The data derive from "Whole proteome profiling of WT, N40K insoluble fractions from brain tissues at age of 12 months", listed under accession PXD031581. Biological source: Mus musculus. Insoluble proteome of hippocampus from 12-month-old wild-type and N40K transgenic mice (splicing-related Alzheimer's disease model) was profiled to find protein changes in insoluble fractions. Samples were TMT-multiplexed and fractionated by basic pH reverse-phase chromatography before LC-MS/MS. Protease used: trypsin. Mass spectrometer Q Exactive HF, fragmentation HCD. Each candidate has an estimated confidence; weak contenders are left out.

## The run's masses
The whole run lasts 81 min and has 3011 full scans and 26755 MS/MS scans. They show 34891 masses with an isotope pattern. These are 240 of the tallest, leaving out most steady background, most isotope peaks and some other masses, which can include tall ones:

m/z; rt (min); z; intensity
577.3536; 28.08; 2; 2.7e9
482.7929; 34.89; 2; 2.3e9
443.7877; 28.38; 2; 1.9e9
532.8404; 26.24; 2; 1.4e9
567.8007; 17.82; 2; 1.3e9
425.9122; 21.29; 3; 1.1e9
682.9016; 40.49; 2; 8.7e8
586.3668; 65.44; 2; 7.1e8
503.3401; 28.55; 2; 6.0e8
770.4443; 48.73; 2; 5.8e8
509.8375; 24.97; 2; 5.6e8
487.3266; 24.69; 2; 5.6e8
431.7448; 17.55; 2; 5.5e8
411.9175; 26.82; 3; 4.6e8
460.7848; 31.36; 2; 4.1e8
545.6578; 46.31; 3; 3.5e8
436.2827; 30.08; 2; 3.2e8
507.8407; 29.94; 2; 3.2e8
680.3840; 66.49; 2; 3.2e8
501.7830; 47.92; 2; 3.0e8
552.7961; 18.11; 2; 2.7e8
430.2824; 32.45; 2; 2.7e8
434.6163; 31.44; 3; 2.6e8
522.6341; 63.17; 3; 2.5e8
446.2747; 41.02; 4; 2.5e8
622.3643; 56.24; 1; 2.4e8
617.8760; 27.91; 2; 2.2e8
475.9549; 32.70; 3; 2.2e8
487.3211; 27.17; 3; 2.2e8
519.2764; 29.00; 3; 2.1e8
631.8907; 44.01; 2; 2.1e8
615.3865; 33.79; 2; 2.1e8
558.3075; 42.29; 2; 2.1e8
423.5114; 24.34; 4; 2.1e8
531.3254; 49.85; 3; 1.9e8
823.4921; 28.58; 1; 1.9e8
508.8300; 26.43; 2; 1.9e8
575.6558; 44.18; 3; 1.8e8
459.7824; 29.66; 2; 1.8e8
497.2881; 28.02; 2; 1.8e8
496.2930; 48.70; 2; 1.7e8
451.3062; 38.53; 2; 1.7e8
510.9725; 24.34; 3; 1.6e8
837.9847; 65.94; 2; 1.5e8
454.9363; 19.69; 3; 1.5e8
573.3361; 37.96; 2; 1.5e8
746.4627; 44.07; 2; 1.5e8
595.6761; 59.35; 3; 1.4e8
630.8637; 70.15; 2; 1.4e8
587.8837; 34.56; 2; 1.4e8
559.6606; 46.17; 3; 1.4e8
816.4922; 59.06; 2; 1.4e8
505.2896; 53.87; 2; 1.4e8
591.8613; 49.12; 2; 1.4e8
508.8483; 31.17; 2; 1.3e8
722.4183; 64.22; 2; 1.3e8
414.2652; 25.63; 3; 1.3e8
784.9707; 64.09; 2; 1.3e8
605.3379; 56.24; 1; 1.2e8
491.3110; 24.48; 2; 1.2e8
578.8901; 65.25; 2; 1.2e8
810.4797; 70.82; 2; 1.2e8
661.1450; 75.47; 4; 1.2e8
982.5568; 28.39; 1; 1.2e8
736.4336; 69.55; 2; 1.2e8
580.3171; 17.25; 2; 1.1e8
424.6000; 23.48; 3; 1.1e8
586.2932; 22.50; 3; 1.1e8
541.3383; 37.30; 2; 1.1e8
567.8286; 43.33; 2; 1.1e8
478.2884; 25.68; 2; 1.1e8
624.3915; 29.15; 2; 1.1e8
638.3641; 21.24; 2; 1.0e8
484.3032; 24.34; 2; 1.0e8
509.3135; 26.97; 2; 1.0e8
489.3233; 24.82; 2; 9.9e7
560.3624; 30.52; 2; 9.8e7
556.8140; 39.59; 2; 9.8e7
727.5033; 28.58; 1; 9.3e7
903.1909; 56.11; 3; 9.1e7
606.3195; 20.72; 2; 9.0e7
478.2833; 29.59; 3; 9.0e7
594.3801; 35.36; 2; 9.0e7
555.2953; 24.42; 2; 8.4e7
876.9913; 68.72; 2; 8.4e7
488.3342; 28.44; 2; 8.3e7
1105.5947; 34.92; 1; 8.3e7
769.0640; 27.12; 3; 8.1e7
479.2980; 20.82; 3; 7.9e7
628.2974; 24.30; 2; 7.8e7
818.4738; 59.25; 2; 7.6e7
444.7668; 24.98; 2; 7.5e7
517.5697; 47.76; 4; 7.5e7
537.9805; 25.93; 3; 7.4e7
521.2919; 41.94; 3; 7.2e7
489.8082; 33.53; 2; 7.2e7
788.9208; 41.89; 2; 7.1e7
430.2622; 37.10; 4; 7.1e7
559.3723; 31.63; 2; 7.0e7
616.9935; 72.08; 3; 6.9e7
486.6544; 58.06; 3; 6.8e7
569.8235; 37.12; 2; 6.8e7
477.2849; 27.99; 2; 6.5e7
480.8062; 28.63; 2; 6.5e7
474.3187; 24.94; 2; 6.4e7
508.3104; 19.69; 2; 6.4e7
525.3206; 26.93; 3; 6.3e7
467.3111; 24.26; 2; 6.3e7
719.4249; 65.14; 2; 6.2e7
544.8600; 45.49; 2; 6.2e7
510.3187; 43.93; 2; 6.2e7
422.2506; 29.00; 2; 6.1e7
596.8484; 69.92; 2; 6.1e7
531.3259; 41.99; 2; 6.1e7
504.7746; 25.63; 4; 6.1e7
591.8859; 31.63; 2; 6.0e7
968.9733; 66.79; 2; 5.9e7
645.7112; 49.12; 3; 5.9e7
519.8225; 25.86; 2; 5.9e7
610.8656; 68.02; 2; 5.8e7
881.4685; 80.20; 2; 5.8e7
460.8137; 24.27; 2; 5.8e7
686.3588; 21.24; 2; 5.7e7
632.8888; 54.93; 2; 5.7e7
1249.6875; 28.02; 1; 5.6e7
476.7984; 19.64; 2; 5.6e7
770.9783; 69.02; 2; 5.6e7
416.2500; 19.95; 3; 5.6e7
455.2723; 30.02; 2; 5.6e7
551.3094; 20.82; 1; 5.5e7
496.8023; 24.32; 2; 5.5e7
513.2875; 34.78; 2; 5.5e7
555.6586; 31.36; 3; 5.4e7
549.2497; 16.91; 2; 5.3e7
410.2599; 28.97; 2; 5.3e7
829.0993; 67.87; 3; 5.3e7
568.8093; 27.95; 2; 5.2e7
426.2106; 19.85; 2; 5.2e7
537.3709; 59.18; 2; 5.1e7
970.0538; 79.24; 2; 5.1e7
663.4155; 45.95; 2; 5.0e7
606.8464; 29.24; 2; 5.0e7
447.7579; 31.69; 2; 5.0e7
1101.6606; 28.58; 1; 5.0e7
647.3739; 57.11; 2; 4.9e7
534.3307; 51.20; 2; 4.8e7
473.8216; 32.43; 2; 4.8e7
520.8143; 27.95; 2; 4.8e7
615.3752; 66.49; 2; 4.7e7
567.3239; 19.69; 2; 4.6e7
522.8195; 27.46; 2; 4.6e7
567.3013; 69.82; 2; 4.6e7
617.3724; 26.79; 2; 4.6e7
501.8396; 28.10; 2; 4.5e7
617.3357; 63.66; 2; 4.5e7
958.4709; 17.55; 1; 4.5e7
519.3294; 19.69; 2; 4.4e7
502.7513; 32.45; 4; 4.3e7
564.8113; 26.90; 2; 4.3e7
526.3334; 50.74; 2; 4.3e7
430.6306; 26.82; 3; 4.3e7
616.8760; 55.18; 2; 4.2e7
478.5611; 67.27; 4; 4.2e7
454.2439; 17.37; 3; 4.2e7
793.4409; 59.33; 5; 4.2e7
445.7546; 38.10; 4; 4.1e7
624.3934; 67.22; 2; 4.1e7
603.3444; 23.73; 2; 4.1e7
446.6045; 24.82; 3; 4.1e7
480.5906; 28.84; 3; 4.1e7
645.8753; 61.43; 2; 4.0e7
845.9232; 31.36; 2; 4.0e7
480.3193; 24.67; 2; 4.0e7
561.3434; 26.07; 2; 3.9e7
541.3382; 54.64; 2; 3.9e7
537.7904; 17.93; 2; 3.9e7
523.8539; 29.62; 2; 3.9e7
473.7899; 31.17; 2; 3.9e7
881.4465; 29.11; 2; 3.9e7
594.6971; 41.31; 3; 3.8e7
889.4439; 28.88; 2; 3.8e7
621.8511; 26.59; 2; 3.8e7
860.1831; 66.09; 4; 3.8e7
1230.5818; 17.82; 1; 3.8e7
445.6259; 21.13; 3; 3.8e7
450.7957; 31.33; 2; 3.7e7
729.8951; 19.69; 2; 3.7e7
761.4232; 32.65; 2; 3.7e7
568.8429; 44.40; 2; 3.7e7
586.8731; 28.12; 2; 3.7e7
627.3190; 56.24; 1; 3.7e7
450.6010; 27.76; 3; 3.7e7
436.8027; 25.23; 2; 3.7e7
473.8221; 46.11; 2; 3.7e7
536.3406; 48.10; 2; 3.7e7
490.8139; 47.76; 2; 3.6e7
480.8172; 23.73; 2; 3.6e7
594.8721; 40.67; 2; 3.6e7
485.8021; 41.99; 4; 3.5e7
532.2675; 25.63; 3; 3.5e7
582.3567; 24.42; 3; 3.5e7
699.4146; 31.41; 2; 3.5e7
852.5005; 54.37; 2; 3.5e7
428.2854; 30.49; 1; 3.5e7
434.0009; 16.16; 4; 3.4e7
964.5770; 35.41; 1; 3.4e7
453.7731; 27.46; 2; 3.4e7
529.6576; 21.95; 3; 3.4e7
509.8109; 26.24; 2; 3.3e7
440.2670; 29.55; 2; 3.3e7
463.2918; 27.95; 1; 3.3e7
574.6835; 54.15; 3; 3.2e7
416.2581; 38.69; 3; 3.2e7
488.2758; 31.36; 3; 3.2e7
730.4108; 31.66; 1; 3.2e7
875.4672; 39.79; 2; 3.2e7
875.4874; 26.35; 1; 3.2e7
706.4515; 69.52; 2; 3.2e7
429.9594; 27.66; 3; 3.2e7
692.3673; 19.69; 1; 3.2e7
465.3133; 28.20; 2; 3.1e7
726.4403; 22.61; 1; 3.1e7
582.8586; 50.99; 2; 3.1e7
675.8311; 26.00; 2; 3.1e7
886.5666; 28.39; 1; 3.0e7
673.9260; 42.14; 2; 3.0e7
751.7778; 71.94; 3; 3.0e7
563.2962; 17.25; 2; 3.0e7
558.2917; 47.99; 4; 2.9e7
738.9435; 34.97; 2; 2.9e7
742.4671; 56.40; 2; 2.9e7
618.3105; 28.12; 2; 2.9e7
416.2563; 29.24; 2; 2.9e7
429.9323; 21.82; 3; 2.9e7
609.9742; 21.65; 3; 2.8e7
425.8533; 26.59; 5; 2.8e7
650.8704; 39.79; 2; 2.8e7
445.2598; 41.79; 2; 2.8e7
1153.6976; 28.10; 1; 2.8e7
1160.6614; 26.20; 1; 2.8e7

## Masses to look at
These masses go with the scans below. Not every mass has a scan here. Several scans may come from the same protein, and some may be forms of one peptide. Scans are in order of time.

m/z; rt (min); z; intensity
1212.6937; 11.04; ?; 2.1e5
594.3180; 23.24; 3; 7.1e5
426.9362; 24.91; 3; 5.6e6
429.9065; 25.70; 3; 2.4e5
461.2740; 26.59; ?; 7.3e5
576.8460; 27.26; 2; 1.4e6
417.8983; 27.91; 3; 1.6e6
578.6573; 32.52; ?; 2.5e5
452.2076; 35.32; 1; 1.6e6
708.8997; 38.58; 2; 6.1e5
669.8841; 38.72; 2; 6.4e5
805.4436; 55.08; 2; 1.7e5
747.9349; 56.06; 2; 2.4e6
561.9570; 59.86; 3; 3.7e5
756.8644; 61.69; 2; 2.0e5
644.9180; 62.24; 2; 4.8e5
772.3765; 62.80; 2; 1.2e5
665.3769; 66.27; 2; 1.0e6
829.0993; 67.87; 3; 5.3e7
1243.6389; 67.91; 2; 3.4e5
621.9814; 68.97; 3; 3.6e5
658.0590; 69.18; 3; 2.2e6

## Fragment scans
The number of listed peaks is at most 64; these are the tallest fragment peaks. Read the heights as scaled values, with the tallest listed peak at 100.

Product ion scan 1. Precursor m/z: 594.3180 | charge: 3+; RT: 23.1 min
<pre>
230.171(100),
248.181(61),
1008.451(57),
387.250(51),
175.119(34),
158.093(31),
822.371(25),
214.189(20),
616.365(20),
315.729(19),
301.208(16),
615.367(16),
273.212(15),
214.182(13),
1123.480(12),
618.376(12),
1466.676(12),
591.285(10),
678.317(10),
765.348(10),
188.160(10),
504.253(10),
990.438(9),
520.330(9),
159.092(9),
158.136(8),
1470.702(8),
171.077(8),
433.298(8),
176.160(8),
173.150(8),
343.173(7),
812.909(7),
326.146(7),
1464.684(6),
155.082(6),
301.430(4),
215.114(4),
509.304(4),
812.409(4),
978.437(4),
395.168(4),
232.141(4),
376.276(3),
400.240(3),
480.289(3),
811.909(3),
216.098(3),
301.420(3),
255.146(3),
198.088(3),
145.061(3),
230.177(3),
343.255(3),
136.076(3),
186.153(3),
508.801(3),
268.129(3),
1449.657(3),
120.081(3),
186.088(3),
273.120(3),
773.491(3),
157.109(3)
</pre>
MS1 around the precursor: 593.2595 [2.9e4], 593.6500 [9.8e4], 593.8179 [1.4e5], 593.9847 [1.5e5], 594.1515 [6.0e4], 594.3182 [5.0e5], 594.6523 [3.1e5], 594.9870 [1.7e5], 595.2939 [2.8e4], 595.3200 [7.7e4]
Ranked matches:
* [TMT6plex]-AK[TMT6plex]DWGSSSGSQGR | almost certain
Ion assignments:
230.171: intact tag
1008.451: y10
387.250: b3^2
175.119: y1
158.093: y1-NH3
822.371: y9
301.208: b1
273.212: a1
1123.480: y11
591.285: y6
678.317: y7
765.348: y8
504.253: y5
990.438: y10-H2O
159.092: immonium W
343.173: y3-NH3
215.114: y2-NH3
232.141: y2
480.289: b4^2
216.098: internal SQ
198.088: internal SQ-H2O
145.061: internal GS
508.801: b5^2
186.088: internal QG
273.120: internal GSQ
773.491: b3
157.109: y1-H2O

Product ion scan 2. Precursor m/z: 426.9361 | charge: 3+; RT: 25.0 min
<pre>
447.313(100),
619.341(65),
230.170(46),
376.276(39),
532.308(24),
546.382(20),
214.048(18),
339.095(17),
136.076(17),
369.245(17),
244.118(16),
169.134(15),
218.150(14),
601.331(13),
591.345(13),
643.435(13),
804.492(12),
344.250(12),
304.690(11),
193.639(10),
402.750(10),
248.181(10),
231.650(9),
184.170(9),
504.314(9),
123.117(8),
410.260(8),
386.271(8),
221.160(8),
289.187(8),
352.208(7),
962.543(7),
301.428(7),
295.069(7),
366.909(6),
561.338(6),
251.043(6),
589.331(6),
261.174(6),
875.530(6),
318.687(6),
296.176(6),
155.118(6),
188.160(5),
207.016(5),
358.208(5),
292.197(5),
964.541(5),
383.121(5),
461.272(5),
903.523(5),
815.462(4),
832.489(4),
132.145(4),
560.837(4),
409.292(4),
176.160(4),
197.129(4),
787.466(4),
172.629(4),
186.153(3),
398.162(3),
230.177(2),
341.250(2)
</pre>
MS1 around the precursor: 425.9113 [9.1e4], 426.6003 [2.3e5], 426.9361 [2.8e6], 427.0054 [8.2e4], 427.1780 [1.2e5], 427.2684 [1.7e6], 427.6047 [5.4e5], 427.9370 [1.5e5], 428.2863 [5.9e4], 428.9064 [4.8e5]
Ranked matches:
* [TMT6plex]-RYSPVAK[TMT6plex] | almost certain
Ion assignments:
447.313: y2
619.341: b3-NH3
230.170: intact tag
376.276: y1
532.308: b2-NH3
546.382: y3
136.076: immonium Y
169.134: internal PV-CO
643.435: y4
804.492: a5
193.639: b1^2
386.271: b1
875.530: a6
318.687: b3^2
358.208: b4-H2O^2
903.523: b6
815.462: b5-NH3
832.489: b5
197.129: internal PV

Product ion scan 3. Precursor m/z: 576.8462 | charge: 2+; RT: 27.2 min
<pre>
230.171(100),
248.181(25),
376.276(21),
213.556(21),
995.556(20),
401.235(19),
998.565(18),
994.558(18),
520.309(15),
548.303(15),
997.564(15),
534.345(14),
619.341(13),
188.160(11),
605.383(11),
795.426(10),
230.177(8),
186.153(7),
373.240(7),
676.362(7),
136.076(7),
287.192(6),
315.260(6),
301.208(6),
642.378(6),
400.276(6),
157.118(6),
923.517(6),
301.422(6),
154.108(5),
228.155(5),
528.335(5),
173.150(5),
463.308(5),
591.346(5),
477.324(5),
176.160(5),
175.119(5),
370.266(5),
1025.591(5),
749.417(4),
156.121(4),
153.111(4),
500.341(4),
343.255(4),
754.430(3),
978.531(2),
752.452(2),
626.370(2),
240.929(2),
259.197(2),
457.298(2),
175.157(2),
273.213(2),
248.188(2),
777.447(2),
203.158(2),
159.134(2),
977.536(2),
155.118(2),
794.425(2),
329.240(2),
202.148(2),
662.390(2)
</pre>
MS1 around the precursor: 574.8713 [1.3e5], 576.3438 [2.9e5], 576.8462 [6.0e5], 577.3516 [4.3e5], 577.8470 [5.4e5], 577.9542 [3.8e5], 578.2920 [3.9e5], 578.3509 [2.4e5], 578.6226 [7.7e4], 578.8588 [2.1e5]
Ranked matches:
* [TMT6plex]-GNFAGTK[TMT6plex] | almost certain
Ion assignments:
230.171: intact tag
376.276: y1
401.235: b2
520.309: a3
548.303: b3
534.345: y3
619.341: b4
605.383: y4
373.240: a2
676.362: b5
287.192: b1
591.346: a4
477.324: y2
752.452: y5
259.197: a1
Likely co-fragmented peptide: [TMT6plex]-AVGAYSK[TMT6plex] (2+), giving b2 400.276, b3 457.298, y2 463.308, b4 528.335, y3 626.370, y5 754.430

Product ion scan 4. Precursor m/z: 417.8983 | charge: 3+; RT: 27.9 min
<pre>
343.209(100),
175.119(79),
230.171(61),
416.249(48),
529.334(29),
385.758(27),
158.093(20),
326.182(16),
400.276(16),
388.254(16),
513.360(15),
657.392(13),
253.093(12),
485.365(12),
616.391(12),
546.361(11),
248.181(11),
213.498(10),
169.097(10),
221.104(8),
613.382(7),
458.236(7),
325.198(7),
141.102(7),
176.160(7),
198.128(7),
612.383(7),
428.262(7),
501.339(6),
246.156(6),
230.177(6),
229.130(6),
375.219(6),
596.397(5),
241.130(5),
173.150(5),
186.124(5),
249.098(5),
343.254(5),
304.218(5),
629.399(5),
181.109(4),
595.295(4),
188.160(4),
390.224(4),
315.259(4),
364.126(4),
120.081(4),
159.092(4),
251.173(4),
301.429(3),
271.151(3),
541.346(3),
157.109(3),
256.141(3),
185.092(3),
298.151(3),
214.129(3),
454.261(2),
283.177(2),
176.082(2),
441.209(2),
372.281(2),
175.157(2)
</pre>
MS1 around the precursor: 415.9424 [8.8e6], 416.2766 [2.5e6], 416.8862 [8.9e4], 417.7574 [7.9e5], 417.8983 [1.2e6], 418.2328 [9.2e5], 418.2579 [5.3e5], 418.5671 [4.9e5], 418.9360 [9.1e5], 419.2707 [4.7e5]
Ranked matches:
* [TMT6plex]-WLQHDPAR | almost certain
Ion assignments:
343.209: y3
175.119: y1
230.171: intact tag
416.249: b1
529.334: b2
158.093: y1-NH3
326.182: y3-NH3
388.254: a1
657.392: b3
253.093: internal HD
169.097: internal PA
458.236: y4
325.198: y3-H2O
141.102: internal PA-CO
501.339: a2
246.156: y2
229.130: y2-NH3
629.399: a3
595.295: y5
159.092: immonium W
157.109: y1-H2O
298.151: y5^2
441.209: y4-NH3

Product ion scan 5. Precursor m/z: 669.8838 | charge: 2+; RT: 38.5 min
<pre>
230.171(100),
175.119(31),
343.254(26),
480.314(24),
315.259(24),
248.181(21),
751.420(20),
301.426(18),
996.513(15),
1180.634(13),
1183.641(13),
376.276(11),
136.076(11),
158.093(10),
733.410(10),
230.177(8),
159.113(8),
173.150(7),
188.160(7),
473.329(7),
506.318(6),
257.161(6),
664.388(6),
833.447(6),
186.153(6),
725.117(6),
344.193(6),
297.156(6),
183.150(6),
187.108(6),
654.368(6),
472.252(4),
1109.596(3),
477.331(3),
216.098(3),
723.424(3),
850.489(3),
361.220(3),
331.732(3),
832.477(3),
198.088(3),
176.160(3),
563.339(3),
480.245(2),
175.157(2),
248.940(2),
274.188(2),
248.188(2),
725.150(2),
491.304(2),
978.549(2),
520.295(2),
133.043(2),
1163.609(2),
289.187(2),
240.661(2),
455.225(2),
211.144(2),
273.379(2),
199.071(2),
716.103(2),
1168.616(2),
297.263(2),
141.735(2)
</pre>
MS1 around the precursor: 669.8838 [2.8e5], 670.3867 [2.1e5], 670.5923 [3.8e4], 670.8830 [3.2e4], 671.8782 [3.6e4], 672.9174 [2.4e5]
Ranked matches:
* [TMT6plex]-LYGTSVQSVR | almost certain
Ion assignments:
230.171: intact tag
175.119: y1
343.254: b1
315.259: a1
751.420: b5
996.513: y9
136.076: immonium Y
158.093: y1-NH3
733.410: b5-H2O
506.318: b2
257.161: y2-NH3
664.388: b4
833.447: y8
344.193: y3-NH3
472.252: y4-NH3
723.424: a5
850.489: b6
361.220: y3
832.477: b6-H2O
563.339: b3
274.188: y2
978.549: b7

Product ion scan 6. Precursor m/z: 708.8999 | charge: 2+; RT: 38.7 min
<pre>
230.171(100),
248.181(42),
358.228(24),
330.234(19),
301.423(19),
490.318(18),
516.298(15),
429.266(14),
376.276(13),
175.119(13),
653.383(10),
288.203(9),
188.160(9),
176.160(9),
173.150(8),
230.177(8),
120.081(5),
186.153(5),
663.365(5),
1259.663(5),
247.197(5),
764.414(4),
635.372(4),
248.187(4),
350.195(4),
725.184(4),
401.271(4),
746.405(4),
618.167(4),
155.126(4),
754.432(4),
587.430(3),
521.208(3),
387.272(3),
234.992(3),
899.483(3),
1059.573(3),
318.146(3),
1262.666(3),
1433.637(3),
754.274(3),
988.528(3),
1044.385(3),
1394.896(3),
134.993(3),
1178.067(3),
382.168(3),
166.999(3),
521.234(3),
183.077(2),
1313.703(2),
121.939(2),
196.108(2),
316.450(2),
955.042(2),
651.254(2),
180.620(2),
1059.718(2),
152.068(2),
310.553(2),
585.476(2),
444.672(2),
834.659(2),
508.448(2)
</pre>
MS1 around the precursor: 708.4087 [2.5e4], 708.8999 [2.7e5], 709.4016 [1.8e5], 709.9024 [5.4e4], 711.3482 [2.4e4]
Ranked matches:
* [TMT6plex]-QASFTYNK[TMT6plex] | almost certain
Ion assignments:
230.171: intact tag
358.228: b1
330.234: a1
490.318: y2
516.298: b3
429.266: b2
376.276: y1
653.383: y3
120.081: immonium F
663.365: b4
764.414: b5
635.372: y3-H2O
401.271: a2
746.405: b5-H2O
754.432: y4
1059.573: y7
988.528: y6

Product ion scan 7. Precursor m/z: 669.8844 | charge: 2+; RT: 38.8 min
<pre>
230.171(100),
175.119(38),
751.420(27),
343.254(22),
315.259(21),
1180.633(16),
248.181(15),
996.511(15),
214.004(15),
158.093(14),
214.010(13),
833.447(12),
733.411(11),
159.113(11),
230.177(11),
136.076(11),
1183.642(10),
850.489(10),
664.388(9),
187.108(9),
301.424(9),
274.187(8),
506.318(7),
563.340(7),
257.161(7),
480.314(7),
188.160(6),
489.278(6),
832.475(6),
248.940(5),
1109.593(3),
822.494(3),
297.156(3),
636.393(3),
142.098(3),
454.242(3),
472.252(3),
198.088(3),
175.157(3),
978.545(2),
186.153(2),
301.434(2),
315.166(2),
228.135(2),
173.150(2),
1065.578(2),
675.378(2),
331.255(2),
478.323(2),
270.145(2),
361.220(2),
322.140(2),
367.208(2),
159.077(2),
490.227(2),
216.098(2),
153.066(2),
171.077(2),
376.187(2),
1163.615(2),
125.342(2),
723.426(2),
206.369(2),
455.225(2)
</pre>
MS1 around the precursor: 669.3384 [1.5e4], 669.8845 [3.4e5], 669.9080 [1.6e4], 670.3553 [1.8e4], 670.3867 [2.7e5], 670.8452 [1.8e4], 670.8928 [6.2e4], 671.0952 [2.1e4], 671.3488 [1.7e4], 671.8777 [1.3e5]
The same precursor as scan 5 and at about the same time. Shared peaks include that scan's b5, b6, b7, y1, y2, y3, y8 and y9.
Ranked matches:
* [TMT6plex]-LYGTSVQSVR | almost certain
Ion assignments:
230.171: intact tag
175.119: y1
751.420: b5
343.254: b1
315.259: a1
996.511: y9
158.093: y1-NH3
833.447: y8
733.411: b5-H2O
159.113: internal SV-CO
136.076: immonium Y
850.489: b6
664.388: b4
187.108: internal SV
274.187: y2
506.318: b2
563.340: b3
257.161: y2-NH3
489.278: y4
832.475: b6-H2O
822.494: a6
297.156: internal SVQ-H2O
636.393: a4
472.252: y4-NH3
198.088: internal QS-H2O
978.545: b7
315.166: internal SVQ
228.135: internal VQ
1065.578: b8
675.378: y6
478.323: a2
361.220: y3
322.140: internal YGT
159.077: internal GT
216.098: internal QS
723.426: a5

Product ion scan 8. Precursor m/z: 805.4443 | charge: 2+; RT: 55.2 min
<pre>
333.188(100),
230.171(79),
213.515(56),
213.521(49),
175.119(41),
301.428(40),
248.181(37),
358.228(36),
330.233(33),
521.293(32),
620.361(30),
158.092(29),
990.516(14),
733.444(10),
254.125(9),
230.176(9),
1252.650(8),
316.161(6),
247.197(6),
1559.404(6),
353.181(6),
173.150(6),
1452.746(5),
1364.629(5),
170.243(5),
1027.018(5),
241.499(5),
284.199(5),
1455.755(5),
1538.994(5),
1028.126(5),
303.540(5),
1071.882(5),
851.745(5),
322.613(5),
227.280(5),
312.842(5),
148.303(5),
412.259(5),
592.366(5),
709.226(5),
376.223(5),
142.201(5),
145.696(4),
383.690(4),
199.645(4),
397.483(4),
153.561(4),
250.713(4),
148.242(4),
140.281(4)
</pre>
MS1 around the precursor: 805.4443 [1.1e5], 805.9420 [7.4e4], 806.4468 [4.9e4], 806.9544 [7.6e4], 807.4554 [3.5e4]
Ranked matches:
* [TMT6plex]-QYVLAVTASDGTR | almost certain
Ion assignments:
333.188: y3
230.171: intact tag
175.119: y1
358.228: b1
330.233: a1
521.293: b2
620.361: b3
158.092: y1-NH3
990.516: y10
733.444: b4
1252.650: y12
316.161: y3-NH3
284.199: internal VLA
592.366: a3
376.223: internal YVL

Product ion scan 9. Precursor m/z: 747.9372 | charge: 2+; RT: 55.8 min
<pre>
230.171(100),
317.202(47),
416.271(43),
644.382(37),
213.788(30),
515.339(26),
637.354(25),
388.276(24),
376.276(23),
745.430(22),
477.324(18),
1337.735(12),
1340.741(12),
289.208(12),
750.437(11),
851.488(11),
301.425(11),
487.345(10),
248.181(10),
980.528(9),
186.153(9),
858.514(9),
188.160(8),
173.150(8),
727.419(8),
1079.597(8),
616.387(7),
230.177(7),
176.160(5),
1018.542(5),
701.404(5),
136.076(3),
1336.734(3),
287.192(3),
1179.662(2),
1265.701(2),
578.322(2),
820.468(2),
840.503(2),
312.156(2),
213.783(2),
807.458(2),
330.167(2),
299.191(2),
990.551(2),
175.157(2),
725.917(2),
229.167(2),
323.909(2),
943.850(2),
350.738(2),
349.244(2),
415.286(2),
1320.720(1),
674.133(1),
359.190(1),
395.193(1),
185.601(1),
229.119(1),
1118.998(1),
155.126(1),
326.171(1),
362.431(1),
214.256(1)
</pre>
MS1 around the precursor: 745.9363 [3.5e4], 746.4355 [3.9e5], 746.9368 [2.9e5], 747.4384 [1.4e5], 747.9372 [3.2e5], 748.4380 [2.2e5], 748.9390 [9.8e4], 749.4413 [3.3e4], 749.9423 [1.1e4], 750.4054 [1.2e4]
Ranked matches:
* [TMT6plex]-SVVETLC[Carbamidomethyl]TK[TMT6plex] | almost certain
Ion assignments:
230.171: intact tag
317.202: b1
416.271: b2
644.382: b4
515.339: b3
637.354: y3
388.276: a2
376.276: y1
745.430: b5
477.324: y2
289.208: a1
750.437: y4
851.488: y5
487.345: a3
980.528: y6
858.514: b6
727.419: b5-H2O
1079.597: y7
616.387: a4
1018.542: b7
840.503: b6-H2O
312.156: internal VET-H2O
330.167: internal VET
990.551: a7
229.119: internal VE

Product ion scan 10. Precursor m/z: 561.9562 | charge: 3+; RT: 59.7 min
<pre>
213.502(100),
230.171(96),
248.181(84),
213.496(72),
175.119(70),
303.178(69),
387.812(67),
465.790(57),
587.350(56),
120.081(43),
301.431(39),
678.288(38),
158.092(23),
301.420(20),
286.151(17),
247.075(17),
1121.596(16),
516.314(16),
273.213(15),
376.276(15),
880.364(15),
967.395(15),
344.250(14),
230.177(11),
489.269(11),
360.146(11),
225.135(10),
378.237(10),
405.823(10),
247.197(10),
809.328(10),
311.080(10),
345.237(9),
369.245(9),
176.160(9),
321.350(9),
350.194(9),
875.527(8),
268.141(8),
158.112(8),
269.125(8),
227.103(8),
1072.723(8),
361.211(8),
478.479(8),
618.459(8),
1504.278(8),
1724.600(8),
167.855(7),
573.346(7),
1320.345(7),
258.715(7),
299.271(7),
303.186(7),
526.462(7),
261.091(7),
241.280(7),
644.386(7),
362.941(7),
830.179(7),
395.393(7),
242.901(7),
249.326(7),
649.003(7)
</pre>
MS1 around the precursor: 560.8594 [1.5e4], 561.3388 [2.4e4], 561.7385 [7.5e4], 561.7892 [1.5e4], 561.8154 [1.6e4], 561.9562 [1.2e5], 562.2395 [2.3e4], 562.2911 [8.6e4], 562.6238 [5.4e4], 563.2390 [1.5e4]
Ranked matches:
* [TMT6plex]-RFALSAMDMEQR | almost certain
Ion assignments:
230.171: intact tag
175.119: y1
303.178: y2
587.350: b3-NH3
120.081: immonium F
678.288: y5
158.092: y1-NH3
286.151: y2-NH3
1121.596: b8
516.314: b2-NH3
880.364: y7
967.395: y8
809.328: y6
875.527: b6

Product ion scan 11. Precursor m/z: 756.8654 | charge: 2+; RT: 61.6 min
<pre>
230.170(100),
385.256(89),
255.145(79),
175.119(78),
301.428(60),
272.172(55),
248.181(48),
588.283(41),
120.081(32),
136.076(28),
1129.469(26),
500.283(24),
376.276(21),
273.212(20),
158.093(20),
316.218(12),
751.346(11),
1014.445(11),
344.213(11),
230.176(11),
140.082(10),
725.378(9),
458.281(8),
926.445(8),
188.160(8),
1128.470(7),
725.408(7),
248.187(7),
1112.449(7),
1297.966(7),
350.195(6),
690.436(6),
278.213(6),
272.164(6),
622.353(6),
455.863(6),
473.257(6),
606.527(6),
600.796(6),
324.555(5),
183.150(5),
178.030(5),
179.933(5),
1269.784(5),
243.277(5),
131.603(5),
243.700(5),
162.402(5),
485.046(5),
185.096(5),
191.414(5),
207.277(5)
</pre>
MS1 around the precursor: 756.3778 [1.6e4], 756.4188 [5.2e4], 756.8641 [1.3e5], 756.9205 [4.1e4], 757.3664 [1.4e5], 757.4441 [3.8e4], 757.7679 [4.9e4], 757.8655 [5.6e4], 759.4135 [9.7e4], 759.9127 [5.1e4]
Ranked matches:
* [TMT6plex]-NEN[Deamidated]YFDDIPR | almost certain
Ion assignments:
230.170: intact tag
385.256: y3
255.145: y2-NH3
175.119: y1
272.172: y2
588.283: b3
120.081: immonium F
136.076: immonium Y
500.283: y4
158.093: y1-NH3
316.218: a1
751.346: b4
344.213: b1
1128.470: b7
473.257: b2

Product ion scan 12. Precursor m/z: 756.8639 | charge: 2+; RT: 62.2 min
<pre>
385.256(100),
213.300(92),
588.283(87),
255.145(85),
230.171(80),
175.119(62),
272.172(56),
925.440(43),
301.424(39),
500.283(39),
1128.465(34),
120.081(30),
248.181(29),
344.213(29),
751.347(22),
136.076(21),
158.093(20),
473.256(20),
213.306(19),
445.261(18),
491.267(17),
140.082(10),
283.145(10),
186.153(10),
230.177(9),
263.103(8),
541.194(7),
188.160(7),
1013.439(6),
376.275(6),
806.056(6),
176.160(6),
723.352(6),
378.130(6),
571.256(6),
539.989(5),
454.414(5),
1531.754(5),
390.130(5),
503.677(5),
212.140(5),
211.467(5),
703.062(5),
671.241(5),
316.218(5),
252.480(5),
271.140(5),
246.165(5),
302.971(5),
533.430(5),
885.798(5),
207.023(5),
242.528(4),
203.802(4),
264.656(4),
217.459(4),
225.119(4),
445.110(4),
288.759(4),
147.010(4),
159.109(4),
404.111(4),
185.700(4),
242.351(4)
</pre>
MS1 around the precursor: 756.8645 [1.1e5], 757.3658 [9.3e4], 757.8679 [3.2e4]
The same precursor as scan 11. Recurring here: that scan's b2, b3, b4, b7, y1, y2, y3 and y4.
Ranked matches:
* [TMT6plex]-NEN[Deamidated]YFDDIPR | almost certain
Ion assignments:
385.256: y3
588.283: b3
255.145: y2-NH3
230.171: intact tag
175.119: y1
272.172: y2
925.440: y7
500.283: y4
1128.465: b7
120.081: immonium F
344.213: b1
751.347: b4
136.076: immonium Y
158.093: y1-NH3
473.256: b2
445.261: a2
263.103: internal FD
541.194: internal N[Deamidated]YFD
1013.439: b6
723.352: a4
378.130: internal FDD
571.256: b3-NH3
316.218: a1

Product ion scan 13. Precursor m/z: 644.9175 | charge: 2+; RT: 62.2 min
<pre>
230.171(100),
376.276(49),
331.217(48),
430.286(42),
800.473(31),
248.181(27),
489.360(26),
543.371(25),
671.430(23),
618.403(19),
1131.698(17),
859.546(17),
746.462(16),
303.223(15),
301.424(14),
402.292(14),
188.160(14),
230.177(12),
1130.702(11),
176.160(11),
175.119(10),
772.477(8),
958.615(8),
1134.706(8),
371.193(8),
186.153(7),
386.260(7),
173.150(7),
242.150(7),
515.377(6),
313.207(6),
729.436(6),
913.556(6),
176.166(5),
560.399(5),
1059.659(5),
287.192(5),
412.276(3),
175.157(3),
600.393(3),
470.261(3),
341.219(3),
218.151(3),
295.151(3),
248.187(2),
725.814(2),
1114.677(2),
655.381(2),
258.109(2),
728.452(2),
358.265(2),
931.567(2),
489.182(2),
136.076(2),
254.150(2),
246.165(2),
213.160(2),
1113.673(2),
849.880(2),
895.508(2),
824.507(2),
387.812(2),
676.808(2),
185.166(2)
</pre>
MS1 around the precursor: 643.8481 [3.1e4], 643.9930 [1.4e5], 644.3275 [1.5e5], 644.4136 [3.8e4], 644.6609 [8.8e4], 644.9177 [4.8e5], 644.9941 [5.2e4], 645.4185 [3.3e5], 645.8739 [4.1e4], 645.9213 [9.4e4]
Ranked matches:
* [TMT6plex]-TVLQELK[TMT6plex] | more likely than not
* [TMT6plex]-TVLQEIK[TMT6plex] | less likely
Leucine and isoleucine cannot be told apart here.
Ion assignments under the best match:
230.171: intact tag
376.276: y1
331.217: b1
430.286: b2
800.473: b5
489.360: y2
543.371: b3
671.430: b4
618.403: y3
859.546: y5
746.462: y4
303.223: a1
402.292: a2
772.477: a5
958.615: y6
371.193: internal LQE
242.150: internal LQ
515.377: a3
729.436: y4-NH3
913.556: b6
412.276: b2-H2O
600.393: y3-H2O
470.261: internal VLQE
341.219: internal VLQ
258.109: internal QE
728.452: y4-H2O
358.265: y1-H2O
213.160: internal VL
185.166: internal VL-CO

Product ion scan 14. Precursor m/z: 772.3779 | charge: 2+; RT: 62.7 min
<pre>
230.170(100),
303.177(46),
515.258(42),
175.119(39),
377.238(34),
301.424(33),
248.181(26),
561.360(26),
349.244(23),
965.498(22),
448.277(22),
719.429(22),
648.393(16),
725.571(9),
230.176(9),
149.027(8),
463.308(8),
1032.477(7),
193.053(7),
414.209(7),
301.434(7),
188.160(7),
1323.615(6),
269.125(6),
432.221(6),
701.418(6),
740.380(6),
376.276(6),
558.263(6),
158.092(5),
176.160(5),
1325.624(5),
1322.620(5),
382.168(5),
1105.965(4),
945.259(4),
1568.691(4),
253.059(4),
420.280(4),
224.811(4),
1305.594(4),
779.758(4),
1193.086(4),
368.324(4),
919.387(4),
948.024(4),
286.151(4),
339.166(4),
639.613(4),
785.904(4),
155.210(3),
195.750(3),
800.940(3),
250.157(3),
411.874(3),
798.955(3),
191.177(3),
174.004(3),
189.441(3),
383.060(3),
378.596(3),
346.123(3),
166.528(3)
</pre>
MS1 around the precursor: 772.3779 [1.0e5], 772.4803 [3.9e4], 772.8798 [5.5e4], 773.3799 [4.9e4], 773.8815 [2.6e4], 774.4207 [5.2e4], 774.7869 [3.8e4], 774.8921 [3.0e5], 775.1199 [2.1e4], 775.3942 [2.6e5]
Ranked matches:
* [TMT6plex]-FALSAMDM[Oxidation]EQR | highly likely
Ion assignments:
230.170: intact tag
303.177: y2
515.258: y4-CH4SO
175.119: y1
377.238: b1
561.360: b3
349.244: a1
965.498: b7
448.277: b2
719.429: b5
648.393: b4
1032.477: y9-CH4SO
414.209: y3-H2O
432.221: y3
701.418: b5-H2O
740.380: precursor-CH4SO^2
158.092: y1-NH3
420.280: a2
286.151: y2-NH3

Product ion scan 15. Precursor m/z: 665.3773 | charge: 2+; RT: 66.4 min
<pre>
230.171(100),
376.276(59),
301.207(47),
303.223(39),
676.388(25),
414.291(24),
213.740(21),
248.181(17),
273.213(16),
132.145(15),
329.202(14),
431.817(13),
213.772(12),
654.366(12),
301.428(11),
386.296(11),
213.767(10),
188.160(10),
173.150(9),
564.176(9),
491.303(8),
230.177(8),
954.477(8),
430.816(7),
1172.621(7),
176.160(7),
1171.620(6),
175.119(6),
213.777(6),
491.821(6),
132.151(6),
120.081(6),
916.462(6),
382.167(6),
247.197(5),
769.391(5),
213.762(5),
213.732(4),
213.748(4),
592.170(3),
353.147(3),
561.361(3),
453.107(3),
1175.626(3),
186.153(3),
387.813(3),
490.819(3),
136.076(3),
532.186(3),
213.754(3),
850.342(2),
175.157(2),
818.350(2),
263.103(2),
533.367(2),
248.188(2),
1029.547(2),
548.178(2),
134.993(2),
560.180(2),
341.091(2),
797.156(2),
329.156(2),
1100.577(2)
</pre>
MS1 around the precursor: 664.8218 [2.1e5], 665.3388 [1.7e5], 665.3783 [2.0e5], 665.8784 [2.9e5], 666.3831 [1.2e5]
Ranked matches:
* [TMT6plex]-ALFDYDK[TMT6plex] | almost certain
Ion assignments:
230.171: intact tag
376.276: y1
301.207: b1
676.388: b4
414.291: b2
273.213: a1
654.366: y3
386.296: a2
491.303: y2
954.477: b6
120.081: immonium F
916.462: y5
769.391: y4
561.361: b3
136.076: immonium Y
533.367: a3
1029.547: y6

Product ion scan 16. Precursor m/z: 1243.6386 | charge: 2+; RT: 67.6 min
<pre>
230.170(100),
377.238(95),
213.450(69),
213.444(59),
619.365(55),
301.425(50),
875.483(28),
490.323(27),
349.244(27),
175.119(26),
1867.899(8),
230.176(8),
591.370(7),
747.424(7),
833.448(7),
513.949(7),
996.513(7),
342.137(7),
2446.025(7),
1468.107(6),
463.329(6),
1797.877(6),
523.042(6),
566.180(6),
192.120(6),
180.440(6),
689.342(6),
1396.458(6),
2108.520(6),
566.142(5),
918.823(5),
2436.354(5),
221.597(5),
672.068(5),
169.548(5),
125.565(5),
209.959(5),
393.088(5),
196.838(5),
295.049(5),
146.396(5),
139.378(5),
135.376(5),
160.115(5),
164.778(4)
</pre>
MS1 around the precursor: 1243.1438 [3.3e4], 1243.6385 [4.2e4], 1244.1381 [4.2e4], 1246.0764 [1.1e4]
Ranked matches:
* [TMT6plex]-FIEAGQYNSHLYGTSVQSVR isolated at M+1 | about even
* [TMT6plex]-FIEAGQYN[Deamidated]SHLYGTSVQSVR | less likely
The 1 Da shift has two readings: isotope or deamidation.
Ion assignments under the best match:
230.170: intact tag
377.238: b1
619.365: b3
875.483: b6
490.323: b2
349.244: a1
175.119: y1
591.370: a3
747.424: b5
833.448: y8
996.513: y9

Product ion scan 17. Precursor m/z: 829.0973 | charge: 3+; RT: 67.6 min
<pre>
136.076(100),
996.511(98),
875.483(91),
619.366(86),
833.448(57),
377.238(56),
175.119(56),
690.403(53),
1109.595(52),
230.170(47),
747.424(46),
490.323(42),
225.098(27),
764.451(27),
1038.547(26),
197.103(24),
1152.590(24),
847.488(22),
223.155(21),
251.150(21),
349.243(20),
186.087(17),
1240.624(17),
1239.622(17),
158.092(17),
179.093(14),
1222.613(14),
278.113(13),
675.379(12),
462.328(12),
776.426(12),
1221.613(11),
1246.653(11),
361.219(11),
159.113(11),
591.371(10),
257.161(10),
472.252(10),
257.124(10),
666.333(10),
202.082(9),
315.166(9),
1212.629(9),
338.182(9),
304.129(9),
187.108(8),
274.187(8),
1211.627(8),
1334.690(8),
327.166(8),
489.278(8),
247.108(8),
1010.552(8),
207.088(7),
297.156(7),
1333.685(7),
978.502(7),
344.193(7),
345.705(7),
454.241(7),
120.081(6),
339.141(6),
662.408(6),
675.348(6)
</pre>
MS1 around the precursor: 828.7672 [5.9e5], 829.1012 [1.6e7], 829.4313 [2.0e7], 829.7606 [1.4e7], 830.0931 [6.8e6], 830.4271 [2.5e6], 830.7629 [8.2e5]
Compared with scan 7, the neutral mass is about 1146.52 Da heavier. Recurring here: scan 7's y1, y2, y3, y4, y6, y8 and y9.
Ranked matches:
* [TMT6plex]-FIEAGQYNSHLYGTSVQSVR | almost certain
Ion assignments:
136.076: immonium Y
996.511: y9
875.483: b6
619.366: b3
833.448: y8
377.238: b1
175.119: y1
690.403: b4
1109.595: y10
230.170: intact tag
747.424: b5
490.323: b2
225.098: internal SH
1038.547: b7
197.103: internal SH-CO
1152.590: b8
847.488: a6
223.155: internal HL-CO
251.150: internal HL
349.243: a1
186.087: internal GQ
1240.624: b9+i
1239.622: b9
158.092: y1-NH3
1222.613: b9-H2O+i
278.113: internal YN
675.379: y6
462.328: a2
776.426: y7
1221.613: b9-H2O
1246.653: y11
361.219: y3
159.113: internal SV-CO
591.371: a3
257.161: y2-NH3
472.252: y4-NH3
257.124: internal AGQ
202.082: internal NS
315.166: internal SVQ
1212.629: a9+i
338.182: internal SHL
187.108: internal SV
274.187: y2
1211.627: a9
1334.690: y12+i
489.278: y4
1010.552: a7
207.088: internal SH-H2O
297.156: internal SVQ-H2O
1333.685: y12
978.502: y9-H2O
344.193: y3-NH3
120.081: immonium F
339.141: internal NSH
662.408: a4

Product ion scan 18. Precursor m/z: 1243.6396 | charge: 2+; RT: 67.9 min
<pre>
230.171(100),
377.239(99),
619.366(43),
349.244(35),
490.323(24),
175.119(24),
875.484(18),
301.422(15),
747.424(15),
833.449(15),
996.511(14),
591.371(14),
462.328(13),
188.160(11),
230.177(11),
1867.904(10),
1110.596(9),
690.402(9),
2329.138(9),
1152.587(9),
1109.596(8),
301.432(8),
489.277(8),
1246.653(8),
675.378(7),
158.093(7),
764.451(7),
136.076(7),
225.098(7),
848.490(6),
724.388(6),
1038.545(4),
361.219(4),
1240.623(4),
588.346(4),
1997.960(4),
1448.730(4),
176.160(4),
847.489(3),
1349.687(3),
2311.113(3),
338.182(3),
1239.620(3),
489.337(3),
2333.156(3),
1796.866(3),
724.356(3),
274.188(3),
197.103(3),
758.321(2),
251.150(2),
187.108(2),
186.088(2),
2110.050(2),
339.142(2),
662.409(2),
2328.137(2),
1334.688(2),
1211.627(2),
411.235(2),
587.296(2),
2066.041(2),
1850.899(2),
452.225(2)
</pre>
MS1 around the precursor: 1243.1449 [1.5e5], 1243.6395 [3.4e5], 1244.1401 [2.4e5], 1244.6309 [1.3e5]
Ranked matches:
* [TMT6plex]-FIEAGQYNSHLYGTSVQSVR isolated at M+1 | highly likely
* [TMT6plex]-FIEAGQYN[Deamidated]SHLYGTSVQSVR | less likely
The 1 Da shift has two readings: isotope or deamidation.
Ion assignments under the best match:
230.171: intact tag
377.239: b1
619.366: b3
349.244: a1
490.323: b2
175.119: y1
875.484: b6
747.424: b5
833.449: y8
996.511: y9
591.371: a3
462.328: a2
1110.596: y10+i
690.402: b4
1152.587: b8
1109.596: y10
489.277: y4
1246.653: y11
675.378: y6
158.093: y1-NH3
136.076: immonium Y
225.098: internal SH
848.490: a6+i
1038.545: b7
361.219: y3
1240.623: b9+i
588.346: y5
847.489: a6
338.182: internal SHL
1239.620: b9
274.188: y2
197.103: internal SH-CO
251.150: internal HL
187.108: internal SV
186.088: internal GQ
339.142: internal NSH
662.409: a4
1211.627: a9
452.225: internal NSHL

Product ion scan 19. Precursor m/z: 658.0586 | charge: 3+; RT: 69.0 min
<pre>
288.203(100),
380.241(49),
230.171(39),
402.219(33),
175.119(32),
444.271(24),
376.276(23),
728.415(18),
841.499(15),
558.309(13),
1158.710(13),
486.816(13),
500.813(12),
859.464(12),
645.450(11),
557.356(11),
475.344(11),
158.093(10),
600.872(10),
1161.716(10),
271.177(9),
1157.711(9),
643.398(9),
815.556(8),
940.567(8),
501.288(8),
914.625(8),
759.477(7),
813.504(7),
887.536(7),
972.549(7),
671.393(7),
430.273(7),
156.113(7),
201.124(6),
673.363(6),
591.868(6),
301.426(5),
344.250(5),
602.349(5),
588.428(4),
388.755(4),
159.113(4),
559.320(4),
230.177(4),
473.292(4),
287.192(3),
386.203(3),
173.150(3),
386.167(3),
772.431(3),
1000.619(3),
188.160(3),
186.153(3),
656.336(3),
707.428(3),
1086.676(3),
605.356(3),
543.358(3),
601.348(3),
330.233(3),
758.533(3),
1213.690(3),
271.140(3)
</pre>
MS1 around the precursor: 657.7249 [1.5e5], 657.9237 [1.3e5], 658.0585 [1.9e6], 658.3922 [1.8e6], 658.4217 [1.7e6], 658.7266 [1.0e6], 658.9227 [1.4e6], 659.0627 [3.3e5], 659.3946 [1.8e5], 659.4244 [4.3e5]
Ranked matches:
* [TMT6plex]-K[TMT6plex]GDQILSVNGVDLR | almost certain
Ion assignments:
288.203: y2
380.241: b3^2
230.171: intact tag
175.119: y1
444.271: b4^2
500.813: b5^2
859.464: y8
557.356: b6^2
158.093: y1-NH3
600.872: b7^2
271.177: y2-NH3
759.477: b3
887.536: b4
972.549: y9
201.124: internal LS
673.363: y6
591.868: b7-H2O^2
559.320: y5
386.203: y3-NH3
386.167: internal NGVD
772.431: y7
1000.619: b5
656.336: y6-NH3
707.428: b9^2
1213.690: y11
271.140: internal VNG

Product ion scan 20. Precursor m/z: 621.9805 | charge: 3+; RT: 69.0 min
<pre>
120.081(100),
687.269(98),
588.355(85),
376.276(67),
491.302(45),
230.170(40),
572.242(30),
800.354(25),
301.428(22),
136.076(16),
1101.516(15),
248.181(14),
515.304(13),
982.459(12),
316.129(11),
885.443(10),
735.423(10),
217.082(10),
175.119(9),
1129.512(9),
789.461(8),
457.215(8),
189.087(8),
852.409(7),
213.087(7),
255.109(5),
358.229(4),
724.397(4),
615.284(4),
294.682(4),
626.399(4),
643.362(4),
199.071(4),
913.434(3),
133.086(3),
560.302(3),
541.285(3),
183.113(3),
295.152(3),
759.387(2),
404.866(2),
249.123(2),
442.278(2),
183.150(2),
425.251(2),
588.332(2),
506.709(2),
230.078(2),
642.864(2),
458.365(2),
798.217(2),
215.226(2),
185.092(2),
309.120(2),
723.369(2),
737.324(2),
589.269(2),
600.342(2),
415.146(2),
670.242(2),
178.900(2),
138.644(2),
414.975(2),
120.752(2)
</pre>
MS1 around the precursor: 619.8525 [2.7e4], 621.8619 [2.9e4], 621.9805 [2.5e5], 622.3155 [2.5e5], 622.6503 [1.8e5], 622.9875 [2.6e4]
Ranked matches:
* DRANDDLLSEFPDK[TMT6plex] | almost certain
Ion assignments:
120.081: immonium F
687.269: b6
588.355: y3
376.276: y1
491.302: y2
230.170: intact tag
572.242: b5
800.354: b7
1101.516: a10
982.459: b9-H2O
885.443: a8
735.423: y4
217.082: internal SE
1129.512: b10
457.215: b4
189.087: internal SE-CO
213.087: internal PD
255.109: b2-NH3
294.682: y3^2
199.071: internal SE-H2O
913.434: b8
230.078: internal ND
185.092: internal PD-CO
670.242: b6-NH3

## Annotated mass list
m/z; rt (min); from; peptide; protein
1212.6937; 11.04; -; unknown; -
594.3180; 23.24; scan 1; [TMT6plex]-AK[TMT6plex]DWGSSSGSQGR; Dlg4
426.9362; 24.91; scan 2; [TMT6plex]-RYSPVAK[TMT6plex]; Dlg4
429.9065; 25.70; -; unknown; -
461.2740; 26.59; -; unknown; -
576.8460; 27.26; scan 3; [TMT6plex]-GNFAGTK[TMT6plex]; Celsr2
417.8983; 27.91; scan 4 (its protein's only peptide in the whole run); [TMT6plex]-WLQHDPAR; Klhl26 (rests on one peptide)
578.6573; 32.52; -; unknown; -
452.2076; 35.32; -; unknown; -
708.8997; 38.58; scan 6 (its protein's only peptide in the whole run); [TMT6plex]-QASFTYNK[TMT6plex]; Scn1a (rests on one peptide)
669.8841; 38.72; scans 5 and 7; [TMT6plex]-LYGTSVQSVR; Dlg4 (or a close relative)
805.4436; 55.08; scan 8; [TMT6plex]-QYVLAVTASDGTR; Celsr2 (or a close relative)
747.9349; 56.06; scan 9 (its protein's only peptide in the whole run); [TMT6plex]-SVVETLC[Carbamidomethyl]TK[TMT6plex]; Inpp5a (rests on one peptide)
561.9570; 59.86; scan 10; [TMT6plex]-RFALSAMDMEQR; Gls
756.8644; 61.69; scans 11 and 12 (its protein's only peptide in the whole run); [TMT6plex]-NEN[Deamidated]YFDDIPR; Anks1b (rests on one peptide)
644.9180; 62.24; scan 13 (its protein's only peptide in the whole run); [TMT6plex]-TVLQELK[TMT6plex] (I or L uncertain); Stau2 (or a close relative) (rests on one peptide)
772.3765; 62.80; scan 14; [TMT6plex]-FALSAMDM[Oxidation]EQR; Gls
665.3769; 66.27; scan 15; [TMT6plex]-ALFDYDK[TMT6plex]; Dlg4 (or a close relative)
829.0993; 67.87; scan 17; [TMT6plex]-FIEAGQYNSHLYGTSVQSVR; Dlg4
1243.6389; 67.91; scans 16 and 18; [TMT6plex]-FIEAGQYNSHLYGTSVQSVR isolated at M+1; Dlg4
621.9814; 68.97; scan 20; DRANDDLLSEFPDK[TMT6plex]; Dlg4
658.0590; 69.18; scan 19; [TMT6plex]-K[TMT6plex]GDQILSVNGVDLR; Dlg4

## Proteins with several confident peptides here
- Scans 1, 2, 5, 7, 15, 16, 17, 18, 19 and 20: 7 peptides of Disks large homolog 4 (Dlg4, Q62108). These scans cover residues 293-299, 355-368, 435-441, 504-516, 545-558 and 598-617 of its 724 residues. 2 of the peptides could also come from a close relative.
- Scans 3 and 8: 2 peptides of Cadherin EGF LAG seven-pass G-type receptor 2 (Celsr2, Q9R0M0). These scans cover residues 680-692 and 2177-2183 of its 2919 residues. 1 of the peptides could also come from a close relative.
- Scans 10 and 14: 2 peptides of Glutaminase kidney isoform, mitochondrial (Gls, D3Z7P3). These scans cover residues 576-587 of its 674 residues.